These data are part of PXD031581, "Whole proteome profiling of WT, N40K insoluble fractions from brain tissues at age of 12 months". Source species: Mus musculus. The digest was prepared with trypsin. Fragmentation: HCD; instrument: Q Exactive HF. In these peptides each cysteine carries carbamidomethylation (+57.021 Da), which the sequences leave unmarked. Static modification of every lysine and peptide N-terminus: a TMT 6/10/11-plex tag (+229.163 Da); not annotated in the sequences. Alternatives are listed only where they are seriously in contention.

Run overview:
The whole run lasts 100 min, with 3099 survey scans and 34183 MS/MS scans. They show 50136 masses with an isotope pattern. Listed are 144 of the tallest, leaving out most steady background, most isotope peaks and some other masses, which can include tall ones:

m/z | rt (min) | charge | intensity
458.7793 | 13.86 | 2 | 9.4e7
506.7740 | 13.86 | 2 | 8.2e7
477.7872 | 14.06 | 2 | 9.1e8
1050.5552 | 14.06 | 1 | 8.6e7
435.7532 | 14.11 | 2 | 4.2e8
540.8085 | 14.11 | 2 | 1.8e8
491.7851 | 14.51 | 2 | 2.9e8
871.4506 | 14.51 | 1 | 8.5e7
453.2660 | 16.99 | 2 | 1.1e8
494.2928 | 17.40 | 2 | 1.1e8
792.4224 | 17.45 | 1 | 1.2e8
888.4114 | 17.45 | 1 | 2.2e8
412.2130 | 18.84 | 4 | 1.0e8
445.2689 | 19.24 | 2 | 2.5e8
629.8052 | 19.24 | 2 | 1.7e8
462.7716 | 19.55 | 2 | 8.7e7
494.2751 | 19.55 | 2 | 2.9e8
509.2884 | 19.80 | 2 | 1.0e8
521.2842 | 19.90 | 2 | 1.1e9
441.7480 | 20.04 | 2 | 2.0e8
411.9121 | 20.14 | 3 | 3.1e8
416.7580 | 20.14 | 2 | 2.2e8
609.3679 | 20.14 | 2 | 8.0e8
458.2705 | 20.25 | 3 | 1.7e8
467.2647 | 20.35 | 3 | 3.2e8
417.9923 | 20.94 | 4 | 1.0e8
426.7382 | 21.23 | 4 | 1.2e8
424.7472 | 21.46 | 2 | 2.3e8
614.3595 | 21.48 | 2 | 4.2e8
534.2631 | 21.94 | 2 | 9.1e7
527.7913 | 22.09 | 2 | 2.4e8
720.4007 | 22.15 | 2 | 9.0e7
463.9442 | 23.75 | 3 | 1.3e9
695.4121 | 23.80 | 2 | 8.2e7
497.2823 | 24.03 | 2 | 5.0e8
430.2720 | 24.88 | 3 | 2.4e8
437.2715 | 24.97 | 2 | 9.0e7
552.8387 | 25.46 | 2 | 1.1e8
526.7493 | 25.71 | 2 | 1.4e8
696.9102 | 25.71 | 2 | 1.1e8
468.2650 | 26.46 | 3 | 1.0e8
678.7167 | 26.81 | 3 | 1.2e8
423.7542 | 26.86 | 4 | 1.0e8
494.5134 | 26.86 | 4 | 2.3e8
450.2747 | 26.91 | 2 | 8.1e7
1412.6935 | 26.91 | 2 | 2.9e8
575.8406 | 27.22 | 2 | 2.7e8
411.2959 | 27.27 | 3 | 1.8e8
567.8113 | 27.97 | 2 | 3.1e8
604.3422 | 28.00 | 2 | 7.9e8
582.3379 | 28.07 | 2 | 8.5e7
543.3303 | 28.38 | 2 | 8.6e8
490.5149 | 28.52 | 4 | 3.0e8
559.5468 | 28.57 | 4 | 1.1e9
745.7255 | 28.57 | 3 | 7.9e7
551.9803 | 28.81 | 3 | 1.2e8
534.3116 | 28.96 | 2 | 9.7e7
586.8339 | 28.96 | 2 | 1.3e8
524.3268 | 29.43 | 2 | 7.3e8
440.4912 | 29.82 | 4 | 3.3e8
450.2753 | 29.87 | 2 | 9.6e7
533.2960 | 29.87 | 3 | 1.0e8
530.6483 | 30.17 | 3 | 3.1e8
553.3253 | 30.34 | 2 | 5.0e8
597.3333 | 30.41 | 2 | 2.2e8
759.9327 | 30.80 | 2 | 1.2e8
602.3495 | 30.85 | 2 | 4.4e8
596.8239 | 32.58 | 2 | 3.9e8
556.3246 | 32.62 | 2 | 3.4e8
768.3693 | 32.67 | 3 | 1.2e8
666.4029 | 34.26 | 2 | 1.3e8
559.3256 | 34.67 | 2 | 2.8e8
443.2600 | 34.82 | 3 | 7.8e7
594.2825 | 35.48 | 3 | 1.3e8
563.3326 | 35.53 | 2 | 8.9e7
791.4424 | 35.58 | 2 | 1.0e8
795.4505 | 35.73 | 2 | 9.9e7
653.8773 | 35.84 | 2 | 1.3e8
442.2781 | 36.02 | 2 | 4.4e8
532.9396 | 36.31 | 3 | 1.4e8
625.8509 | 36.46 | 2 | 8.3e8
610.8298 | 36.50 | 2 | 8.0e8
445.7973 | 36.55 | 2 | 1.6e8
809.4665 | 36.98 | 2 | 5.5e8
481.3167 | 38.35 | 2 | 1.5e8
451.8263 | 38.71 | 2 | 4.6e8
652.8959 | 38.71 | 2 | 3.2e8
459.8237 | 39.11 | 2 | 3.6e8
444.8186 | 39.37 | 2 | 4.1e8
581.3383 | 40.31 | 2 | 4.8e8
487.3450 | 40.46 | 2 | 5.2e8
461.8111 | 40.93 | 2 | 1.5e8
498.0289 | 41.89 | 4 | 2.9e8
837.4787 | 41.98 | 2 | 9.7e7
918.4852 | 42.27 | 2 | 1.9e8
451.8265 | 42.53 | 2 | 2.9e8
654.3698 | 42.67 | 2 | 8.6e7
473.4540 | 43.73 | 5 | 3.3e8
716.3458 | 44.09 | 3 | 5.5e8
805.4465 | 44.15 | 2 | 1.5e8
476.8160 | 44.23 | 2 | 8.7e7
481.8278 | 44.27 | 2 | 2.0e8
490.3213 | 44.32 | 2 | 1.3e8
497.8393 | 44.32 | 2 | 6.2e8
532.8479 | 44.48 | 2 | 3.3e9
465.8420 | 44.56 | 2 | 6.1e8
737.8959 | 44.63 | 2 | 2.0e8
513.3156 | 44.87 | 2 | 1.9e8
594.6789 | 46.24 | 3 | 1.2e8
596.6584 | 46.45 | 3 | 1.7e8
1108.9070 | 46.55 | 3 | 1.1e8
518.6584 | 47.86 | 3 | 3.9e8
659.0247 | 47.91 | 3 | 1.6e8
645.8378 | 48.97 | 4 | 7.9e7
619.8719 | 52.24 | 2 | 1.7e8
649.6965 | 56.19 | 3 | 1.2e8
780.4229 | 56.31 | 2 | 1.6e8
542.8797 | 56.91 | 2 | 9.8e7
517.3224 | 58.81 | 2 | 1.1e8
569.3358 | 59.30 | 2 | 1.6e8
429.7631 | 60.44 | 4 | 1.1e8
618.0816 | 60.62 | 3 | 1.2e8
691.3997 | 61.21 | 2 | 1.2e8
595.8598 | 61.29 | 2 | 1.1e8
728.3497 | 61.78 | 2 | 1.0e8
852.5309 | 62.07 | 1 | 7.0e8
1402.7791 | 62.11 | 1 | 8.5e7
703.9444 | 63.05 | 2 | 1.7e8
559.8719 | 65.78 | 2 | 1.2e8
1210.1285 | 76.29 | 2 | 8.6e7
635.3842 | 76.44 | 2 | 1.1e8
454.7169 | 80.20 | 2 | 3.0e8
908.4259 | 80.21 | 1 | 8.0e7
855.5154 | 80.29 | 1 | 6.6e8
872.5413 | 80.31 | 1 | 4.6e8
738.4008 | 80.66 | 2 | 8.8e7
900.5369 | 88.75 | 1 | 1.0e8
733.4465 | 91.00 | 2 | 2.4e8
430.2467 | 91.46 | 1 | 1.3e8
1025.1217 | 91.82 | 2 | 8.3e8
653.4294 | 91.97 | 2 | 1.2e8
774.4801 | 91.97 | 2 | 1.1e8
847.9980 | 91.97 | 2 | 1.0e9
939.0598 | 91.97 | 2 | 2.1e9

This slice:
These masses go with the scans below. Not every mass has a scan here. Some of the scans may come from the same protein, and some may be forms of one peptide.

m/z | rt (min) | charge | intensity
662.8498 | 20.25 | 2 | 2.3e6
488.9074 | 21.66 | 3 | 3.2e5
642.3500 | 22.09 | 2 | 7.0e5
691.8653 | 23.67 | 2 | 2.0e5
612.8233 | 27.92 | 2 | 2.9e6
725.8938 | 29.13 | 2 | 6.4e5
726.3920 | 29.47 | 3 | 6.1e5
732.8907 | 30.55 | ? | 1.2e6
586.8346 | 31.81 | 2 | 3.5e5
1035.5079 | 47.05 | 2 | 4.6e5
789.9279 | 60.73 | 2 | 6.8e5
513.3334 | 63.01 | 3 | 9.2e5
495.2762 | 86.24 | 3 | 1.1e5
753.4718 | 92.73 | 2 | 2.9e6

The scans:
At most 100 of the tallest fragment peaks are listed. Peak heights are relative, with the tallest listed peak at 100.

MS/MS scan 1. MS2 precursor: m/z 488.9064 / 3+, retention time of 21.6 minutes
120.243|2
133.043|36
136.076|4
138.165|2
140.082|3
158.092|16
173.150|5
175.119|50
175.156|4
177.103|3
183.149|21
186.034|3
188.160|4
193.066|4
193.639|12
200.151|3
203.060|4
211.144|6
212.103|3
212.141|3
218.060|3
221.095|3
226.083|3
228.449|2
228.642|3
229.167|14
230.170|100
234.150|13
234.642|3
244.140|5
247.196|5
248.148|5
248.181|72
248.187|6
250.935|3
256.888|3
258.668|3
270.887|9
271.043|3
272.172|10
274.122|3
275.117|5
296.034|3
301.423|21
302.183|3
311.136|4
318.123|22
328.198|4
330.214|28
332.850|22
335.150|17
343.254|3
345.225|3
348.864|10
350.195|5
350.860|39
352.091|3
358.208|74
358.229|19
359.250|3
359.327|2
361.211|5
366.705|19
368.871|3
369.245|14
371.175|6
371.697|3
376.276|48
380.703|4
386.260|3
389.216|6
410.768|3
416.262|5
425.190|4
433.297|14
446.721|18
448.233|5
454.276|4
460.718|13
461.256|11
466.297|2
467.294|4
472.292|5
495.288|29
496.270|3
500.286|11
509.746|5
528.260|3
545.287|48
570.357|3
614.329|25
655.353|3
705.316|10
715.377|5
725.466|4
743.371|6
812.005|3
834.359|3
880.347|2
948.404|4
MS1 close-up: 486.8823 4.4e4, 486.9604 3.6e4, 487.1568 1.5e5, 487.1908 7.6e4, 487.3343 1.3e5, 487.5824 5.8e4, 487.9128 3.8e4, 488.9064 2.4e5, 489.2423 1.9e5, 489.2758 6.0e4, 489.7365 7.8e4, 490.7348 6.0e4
Fragment matches:
m/z 133.043: imm C(cam)
m/z 158.092: y1-NH3
m/z 175.119: y1
m/z 193.639: b1(2+)
m/z 230.170: intact tag
m/z 318.123: y2-NH3
m/z 335.150: y2
m/z 371.175: CPI internal
m/z 371.697: b4-H2O(2+)
m/z 380.703: b4(2+)
m/z 448.233: y3
m/z 460.718: b5(2+)
m/z 500.286: b2-NH3
m/z 528.260: y4-NH3
m/z 545.287: y4
m/z 614.329: b3-NH3
m/z 705.316: y5
m/z 743.371: b4-NH3
m/z 834.359: y6
m/z 948.404: y7
Suggested sequence: RMNECPICR - 0.99

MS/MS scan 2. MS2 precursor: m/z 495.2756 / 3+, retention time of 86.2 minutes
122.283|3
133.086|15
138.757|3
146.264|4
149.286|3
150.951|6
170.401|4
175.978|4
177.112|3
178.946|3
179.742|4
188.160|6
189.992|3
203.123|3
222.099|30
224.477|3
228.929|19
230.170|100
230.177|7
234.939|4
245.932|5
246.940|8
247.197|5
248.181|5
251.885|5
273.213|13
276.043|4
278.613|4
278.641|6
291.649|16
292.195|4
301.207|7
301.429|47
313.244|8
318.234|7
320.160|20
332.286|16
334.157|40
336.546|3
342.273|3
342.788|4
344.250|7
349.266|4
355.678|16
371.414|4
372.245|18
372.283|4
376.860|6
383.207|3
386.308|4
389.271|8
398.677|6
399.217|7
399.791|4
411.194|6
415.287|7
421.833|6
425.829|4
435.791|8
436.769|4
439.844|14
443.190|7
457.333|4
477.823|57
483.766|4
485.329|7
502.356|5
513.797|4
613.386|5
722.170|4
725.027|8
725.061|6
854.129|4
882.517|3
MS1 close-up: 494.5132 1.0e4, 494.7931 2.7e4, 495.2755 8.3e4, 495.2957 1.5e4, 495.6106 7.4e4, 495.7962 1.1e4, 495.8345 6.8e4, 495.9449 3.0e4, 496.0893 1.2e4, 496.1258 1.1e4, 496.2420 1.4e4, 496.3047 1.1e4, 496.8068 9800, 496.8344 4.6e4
Fragment matches: no assignments
Suggested sequence: no peptide assigned

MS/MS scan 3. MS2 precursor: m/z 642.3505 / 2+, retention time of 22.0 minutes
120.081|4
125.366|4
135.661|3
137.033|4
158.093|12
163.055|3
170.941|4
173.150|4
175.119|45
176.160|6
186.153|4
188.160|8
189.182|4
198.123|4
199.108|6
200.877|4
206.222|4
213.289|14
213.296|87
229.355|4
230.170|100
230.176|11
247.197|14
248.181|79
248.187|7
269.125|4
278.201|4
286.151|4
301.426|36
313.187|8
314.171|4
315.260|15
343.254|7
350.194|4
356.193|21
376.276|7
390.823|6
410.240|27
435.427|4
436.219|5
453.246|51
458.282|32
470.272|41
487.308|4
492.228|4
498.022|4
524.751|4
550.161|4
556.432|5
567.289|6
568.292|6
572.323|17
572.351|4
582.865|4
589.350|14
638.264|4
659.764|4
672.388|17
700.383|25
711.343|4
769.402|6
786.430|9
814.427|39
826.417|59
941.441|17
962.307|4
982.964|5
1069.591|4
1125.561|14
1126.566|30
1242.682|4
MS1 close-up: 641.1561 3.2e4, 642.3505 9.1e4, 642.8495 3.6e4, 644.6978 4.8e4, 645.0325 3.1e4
Fragment matches:
m/z 158.093: y1-NH3
m/z 175.119: y1
m/z 230.170: intact tag
m/z 315.260: a1
m/z 343.254: b1
m/z 356.193: y3-NH3
m/z 453.246: y4-NH3
m/z 458.282: b2
m/z 470.272: y4
m/z 487.308: a3
m/z 567.289: y5-NH3
m/z 572.323: b4
m/z 672.388: a5
m/z 700.383: b5
m/z 769.402: y7
m/z 786.430: a6
m/z 814.427: b6
m/z 826.417: y8
m/z 941.441: y9
Suggested sequence: LDGGQNPPTR - 0.99

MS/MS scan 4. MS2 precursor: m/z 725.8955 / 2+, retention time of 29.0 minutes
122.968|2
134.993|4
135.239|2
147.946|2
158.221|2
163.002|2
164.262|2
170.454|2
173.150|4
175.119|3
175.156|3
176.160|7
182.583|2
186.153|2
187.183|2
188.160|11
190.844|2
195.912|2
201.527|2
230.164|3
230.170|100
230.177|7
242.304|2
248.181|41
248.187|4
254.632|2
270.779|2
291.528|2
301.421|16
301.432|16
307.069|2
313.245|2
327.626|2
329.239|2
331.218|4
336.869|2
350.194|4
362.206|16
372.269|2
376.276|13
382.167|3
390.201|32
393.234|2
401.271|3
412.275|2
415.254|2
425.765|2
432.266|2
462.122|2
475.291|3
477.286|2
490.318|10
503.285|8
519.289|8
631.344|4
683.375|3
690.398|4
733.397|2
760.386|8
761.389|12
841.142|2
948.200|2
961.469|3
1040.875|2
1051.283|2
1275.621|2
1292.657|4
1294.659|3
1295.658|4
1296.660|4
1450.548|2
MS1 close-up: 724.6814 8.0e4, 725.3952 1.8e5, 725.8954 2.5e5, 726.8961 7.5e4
Fragment matches:
m/z 230.170: intact tag
m/z 362.206: a1
m/z 376.276: y1
m/z 390.201: b1
m/z 475.291: a2
m/z 490.318: y2
m/z 503.285: b2
m/z 631.344: b3
m/z 690.398: y4
m/z 760.386: b4
m/z 761.389: b4 M+1
Suggested sequence: CLQEAENK as its M+1 isotope - 0.98

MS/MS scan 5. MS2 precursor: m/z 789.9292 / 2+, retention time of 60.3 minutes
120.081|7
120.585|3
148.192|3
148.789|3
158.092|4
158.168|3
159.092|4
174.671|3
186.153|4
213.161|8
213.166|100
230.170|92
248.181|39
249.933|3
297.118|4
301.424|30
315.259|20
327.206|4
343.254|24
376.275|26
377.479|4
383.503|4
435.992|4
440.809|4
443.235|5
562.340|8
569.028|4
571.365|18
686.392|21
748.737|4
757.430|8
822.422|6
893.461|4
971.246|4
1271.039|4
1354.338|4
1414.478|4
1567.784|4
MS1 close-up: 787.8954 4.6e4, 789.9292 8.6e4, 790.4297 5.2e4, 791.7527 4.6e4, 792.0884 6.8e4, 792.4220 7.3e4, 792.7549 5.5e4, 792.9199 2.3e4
Fragment matches:
m/z 230.170: intact tag
m/z 315.259: a1
m/z 343.254: b1
m/z 376.275: y1
m/z 562.340: y3
m/z 571.365: b3
m/z 686.392: b4
m/z 757.430: b5
m/z 822.422: y5
m/z 893.461: y6
Suggested sequence: LLDDAMEADK - 0.99

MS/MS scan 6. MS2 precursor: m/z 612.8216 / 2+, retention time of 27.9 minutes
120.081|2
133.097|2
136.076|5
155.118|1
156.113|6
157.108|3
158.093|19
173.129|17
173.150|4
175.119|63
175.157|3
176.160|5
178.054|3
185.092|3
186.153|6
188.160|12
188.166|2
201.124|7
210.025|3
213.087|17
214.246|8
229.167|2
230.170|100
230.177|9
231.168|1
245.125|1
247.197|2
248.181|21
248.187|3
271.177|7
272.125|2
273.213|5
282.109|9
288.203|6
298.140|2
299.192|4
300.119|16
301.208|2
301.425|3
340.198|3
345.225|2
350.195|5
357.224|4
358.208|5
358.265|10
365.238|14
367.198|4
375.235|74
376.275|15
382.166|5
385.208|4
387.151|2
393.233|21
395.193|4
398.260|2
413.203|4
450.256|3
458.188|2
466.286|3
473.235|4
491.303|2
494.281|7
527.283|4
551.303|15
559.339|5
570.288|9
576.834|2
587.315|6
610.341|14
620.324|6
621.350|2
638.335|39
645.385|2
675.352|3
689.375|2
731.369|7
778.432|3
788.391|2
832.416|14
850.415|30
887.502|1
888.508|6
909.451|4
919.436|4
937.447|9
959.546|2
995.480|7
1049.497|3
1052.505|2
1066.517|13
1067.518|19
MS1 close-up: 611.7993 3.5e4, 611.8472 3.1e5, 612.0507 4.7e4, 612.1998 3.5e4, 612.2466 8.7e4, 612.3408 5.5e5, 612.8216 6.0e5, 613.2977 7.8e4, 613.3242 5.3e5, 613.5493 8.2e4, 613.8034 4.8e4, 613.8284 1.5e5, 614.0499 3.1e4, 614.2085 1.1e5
Fragment matches:
m/z 136.076: imm Y
m/z 157.108: y1-H2O
m/z 158.093: y1-NH3
m/z 173.129: SL-CO internal
m/z 175.119: y1
m/z 185.092: SP internal
m/z 201.124: SL internal
m/z 213.087: PD internal
m/z 230.170: intact tag
m/z 271.177: y2-NH3
m/z 282.109: SPD-H2O internal
m/z 288.203: y2
m/z 300.119: SPD internal
m/z 357.224: y3-H2O
m/z 358.208: y3-NH3
m/z 365.238: a1
m/z 375.235: y3
m/z 387.151: SPDS internal
m/z 393.233: b1
m/z 413.203: PDSL internal
m/z 466.286: a2
m/z 473.235: y4-NH3
m/z 494.281: b2
m/z 551.303: b3
m/z 570.288: y5-NH3
m/z 587.315: y5
m/z 610.341: a4
m/z 620.324: b4-H2O
m/z 638.335: b4
m/z 731.369: y7
m/z 832.416: y8
m/z 850.415: b6
m/z 909.451: a7
m/z 919.436: b7-H2O
m/z 937.447: b7
Suggested sequence: YTGSPDSLR - 0.90

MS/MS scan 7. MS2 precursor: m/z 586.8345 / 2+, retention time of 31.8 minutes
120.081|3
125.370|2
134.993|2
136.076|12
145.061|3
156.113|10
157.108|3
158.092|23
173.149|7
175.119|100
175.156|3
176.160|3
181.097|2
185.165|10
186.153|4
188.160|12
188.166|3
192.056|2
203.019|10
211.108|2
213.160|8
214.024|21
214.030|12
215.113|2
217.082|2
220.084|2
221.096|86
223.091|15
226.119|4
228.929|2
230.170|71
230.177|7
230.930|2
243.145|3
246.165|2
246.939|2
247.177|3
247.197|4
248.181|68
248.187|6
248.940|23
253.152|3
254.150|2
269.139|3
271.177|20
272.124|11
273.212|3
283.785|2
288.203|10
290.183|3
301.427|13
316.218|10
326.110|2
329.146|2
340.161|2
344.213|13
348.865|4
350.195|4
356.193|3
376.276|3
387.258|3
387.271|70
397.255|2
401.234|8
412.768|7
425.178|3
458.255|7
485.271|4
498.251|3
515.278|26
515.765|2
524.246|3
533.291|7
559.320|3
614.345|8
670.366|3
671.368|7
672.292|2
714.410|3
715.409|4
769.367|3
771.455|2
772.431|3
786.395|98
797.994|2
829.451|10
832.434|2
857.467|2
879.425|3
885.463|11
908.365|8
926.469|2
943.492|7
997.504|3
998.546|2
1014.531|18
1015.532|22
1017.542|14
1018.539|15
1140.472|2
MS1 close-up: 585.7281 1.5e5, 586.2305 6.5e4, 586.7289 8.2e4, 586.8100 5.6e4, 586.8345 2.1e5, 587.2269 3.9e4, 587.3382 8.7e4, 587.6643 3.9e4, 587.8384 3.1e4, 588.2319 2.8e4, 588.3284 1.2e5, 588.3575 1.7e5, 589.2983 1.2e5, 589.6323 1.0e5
Fragment matches:
m/z 157.108: y1-H2O
m/z 158.092: y1-NH3
m/z 175.119: y1
m/z 185.165: VL-CO internal
m/z 213.160: VL internal
m/z 230.170: intact tag
m/z 271.177: y2-NH3
m/z 272.124: VGD internal
m/z 288.203: y2
m/z 316.218: a1
m/z 329.146: GVGD internal
m/z 344.213: b1
m/z 387.271: y3
m/z 401.234: b2
m/z 458.255: b3
m/z 485.271: y4-NH3
m/z 498.251: b4-NH3
m/z 515.278: b4
m/z 559.320: y5
m/z 614.345: b5
m/z 671.368: b6
m/z 715.409: y7
m/z 769.367: b7-NH3
m/z 772.431: y8
m/z 786.395: b7
m/z 829.451: y9
m/z 857.467: a8
m/z 885.463: b8
m/z 998.546: b9
Suggested sequence: NGGGVGDVLR - 0.99

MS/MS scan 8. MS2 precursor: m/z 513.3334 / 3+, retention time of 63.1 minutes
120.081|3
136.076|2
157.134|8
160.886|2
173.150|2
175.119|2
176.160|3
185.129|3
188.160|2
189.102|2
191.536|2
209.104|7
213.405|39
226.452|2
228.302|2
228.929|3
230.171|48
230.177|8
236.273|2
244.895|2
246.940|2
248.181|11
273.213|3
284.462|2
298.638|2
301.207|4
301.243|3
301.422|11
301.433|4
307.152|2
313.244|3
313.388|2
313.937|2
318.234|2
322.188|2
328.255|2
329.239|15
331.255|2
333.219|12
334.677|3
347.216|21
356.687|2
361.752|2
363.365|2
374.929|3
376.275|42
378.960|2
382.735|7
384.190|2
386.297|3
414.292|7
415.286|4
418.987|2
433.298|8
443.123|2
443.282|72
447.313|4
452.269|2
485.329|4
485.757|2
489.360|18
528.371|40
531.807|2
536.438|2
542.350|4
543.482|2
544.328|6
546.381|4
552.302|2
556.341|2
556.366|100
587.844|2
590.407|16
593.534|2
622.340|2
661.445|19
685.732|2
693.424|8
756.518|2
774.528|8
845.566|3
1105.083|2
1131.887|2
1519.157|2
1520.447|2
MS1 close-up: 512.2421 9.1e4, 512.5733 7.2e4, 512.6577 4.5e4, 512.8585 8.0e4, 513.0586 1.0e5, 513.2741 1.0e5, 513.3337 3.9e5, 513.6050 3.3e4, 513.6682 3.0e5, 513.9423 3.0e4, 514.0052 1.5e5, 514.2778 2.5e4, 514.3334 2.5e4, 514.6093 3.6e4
Fragment matches:
m/z 157.134: AI-CO internal
m/z 185.129: AI internal
m/z 209.104: HA internal
m/z 230.171: intact tag
m/z 301.243: a1
m/z 322.188: IHA internal
m/z 329.239: b1
m/z 347.216: b4(2+)
m/z 376.275: y1
m/z 382.735: b5(2+)
m/z 415.286: a2
m/z 443.282: b2
m/z 489.360: y2
m/z 528.371: a3
m/z 556.366: b3
m/z 590.407: y3
m/z 661.445: y4
m/z 693.424: b4
m/z 756.518: y5-H2O
m/z 774.528: y5
m/z 845.566: y6
Suggested sequence: VNIHAIATLK - 0.99

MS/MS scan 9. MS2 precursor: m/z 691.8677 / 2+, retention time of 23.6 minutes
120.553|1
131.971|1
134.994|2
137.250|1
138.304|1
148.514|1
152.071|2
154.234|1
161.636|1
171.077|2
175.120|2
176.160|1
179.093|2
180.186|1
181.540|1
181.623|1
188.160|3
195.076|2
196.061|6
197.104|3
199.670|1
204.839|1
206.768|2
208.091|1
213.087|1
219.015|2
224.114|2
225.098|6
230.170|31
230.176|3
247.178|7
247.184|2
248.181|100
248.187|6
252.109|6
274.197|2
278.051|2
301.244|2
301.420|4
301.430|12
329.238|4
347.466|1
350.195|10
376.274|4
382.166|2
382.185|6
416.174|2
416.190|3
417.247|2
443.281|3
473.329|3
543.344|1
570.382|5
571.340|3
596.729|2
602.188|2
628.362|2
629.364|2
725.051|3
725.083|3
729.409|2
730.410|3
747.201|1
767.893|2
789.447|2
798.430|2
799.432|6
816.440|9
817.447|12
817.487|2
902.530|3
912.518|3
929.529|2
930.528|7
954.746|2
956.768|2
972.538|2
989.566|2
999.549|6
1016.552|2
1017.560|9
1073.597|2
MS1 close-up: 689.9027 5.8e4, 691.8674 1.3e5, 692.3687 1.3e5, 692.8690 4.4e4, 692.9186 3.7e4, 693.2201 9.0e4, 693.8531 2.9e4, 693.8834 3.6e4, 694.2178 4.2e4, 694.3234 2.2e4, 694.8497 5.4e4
Fragment matches:
m/z 213.087: y2-NH3
m/z 230.170: intact tag
m/z 301.244: a1
m/z 329.238: b1
m/z 443.281: b2
m/z 543.344: a3
m/z 571.340: b3
m/z 628.362: b4
m/z 729.409: b5
m/z 798.430: b6-H2O
m/z 816.440: b6
m/z 929.529: b7
m/z 1016.552: b8
Suggested sequence: VNQGTSLSHNP - 0.90

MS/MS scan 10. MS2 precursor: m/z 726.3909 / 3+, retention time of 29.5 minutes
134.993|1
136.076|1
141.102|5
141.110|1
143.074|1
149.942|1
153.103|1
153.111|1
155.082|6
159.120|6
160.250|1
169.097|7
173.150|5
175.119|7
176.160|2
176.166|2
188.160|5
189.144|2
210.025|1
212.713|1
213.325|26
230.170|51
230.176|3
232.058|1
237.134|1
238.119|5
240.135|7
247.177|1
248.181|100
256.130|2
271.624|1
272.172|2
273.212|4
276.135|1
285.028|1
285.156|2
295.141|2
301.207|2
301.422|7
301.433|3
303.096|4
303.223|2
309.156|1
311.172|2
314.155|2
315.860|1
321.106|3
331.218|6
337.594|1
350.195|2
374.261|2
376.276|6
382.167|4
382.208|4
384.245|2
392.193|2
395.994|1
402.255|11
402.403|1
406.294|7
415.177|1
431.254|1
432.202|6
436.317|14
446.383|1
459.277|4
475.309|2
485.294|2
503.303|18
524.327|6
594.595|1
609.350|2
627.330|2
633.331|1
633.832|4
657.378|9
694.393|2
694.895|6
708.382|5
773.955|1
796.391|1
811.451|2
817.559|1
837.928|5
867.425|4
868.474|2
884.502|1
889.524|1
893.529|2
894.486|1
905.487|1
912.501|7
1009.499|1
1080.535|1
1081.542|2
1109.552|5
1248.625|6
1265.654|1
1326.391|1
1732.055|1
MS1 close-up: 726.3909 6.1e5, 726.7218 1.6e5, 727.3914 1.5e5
Fragment matches:
m/z 175.119: y1
m/z 230.170: intact tag
m/z 238.119: TPG-H2O internal
m/z 240.135: PAA internal
m/z 256.130: TPG internal
m/z 285.156: AAAA internal
m/z 303.223: a1
m/z 309.156: PGPG internal
m/z 311.172: PAAA internal
m/z 331.218: b1
m/z 374.261: a2
m/z 382.208: PAAAA internal
m/z 384.245: b2-H2O
m/z 402.255: b2
m/z 415.177: y3-NH3
m/z 432.202: y3
m/z 475.309: a3
m/z 485.294: b3-H2O
m/z 503.303: b3
m/z 633.331: y13(2+)
m/z 657.378: b5
m/z 796.391: y7-NH3
m/z 811.451: b7
m/z 837.928: y18(2+)
m/z 867.425: y8-NH3
m/z 884.502: a8
m/z 894.486: b8-H2O
m/z 912.501: b8
m/z 1009.499: y10-NH3
m/z 1080.535: y11-NH3
m/z 1081.542: y11-NH3 M+1
m/z 1248.625: y13-NH3
m/z 1265.654: y13
Suggested sequence: TATPGPGTPAAAAAAGPRPCR - 0.90

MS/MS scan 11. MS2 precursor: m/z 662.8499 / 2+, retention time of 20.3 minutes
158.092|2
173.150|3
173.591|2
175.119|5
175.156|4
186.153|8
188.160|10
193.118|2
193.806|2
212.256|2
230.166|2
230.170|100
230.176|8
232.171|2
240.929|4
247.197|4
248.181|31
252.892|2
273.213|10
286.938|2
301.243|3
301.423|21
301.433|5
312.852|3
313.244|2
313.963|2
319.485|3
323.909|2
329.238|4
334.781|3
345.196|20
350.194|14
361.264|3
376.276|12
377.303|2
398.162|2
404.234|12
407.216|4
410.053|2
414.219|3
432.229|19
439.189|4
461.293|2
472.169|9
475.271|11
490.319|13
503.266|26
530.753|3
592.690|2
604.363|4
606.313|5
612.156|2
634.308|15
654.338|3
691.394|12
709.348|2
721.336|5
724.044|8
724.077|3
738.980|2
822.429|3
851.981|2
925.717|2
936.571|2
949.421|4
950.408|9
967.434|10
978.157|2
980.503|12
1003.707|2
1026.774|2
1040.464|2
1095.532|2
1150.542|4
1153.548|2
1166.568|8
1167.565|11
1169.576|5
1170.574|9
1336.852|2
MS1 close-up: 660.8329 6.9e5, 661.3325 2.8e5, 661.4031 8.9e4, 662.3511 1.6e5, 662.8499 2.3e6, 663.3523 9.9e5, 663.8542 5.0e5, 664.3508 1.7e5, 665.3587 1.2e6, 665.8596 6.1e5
Fragment matches:
m/z 230.170: intact tag
m/z 345.196: b1
m/z 376.276: y1
m/z 404.234: a2
m/z 414.219: b2-H2O
m/z 432.229: b2
m/z 475.271: a3
m/z 490.319: y2
m/z 503.266: b3
m/z 604.363: y3
m/z 606.313: a4
m/z 634.308: b4
m/z 654.338: precursor-NH3(2+)
m/z 691.394: y4
m/z 721.336: b5
m/z 822.429: y5
m/z 949.421: b7
m/z 980.503: y7
Suggested sequence: DSAMSNNK - 0.99

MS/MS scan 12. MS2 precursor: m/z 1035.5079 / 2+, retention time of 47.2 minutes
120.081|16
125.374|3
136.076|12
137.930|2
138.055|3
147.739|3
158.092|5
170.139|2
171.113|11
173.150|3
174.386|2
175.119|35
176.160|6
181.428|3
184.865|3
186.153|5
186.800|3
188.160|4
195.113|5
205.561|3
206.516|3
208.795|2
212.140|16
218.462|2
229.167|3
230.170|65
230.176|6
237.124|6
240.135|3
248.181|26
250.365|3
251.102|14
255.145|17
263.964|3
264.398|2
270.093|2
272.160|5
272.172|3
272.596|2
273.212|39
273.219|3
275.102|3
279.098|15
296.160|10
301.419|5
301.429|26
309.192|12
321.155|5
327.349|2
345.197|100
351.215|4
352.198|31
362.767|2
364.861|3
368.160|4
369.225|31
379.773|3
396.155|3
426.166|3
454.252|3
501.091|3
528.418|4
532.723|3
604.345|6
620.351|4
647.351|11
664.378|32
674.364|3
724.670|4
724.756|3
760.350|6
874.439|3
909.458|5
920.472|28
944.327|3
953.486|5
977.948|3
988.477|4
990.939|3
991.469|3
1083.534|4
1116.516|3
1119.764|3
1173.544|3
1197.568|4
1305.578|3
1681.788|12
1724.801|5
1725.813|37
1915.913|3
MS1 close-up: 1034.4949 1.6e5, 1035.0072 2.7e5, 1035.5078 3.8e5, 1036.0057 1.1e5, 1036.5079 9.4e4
Fragment matches:
m/z 158.092: y1-NH3
m/z 175.119: y1
m/z 230.170: intact tag
m/z 255.145: y2-NH3
m/z 272.172: y2
m/z 296.160: TPP internal
m/z 345.197: b1
m/z 351.215: y3-H2O
m/z 352.198: y3-NH3
m/z 369.225: y3
m/z 647.351: y6-NH3
m/z 664.378: y6
m/z 760.350: b5
m/z 953.486: y9
m/z 1116.516: b8
m/z 1173.544: b9
m/z 1724.801: y16
m/z 1725.813: y16 M+1
Suggested sequence: DPTGCLNEGMTPPTPPR as its M+1 isotope - 0.98

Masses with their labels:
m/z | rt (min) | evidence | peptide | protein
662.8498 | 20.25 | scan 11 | DSAMSNNK | Kalrn
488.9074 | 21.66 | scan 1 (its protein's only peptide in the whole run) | RMNECPICR | Rffl (rests on one peptide)
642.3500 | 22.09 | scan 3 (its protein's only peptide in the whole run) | LDGGQNPPTR | Pwwp3a (rests on one peptide)
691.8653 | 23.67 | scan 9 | VNQGTSLSHNP | Kalrn
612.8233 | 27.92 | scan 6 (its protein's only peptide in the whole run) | YTGSPDSLR | Plxna4 (or a close relative) (rests on one peptide)
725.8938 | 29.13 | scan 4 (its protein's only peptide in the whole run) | CLQEAENK as its M+1 isotope | Mprip (rests on one peptide)
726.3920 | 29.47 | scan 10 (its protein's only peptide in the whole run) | TATPGPGTPAAAAAAGPRPCR | Lpgat1 (rests on one peptide)
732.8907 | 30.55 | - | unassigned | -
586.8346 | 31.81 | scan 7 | NGGGVGDVLR | Itpr2
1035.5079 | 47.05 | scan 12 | DPTGCLNEGMTPPTPPR as its M+1 isotope | Kalrn
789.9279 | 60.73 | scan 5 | LLDDAMEADK | Glod4
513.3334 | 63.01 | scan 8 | VNIHAIATLK | Lrrc40
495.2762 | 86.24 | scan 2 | unassigned | -
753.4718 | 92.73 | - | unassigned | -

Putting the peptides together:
- Scans 9, 11 and 12: 3 peptides of Kalirin (Kalrn, A2CG49). These scans cover residues 705-712, 1871-1887 and 2954-2964 of its 2964 residues.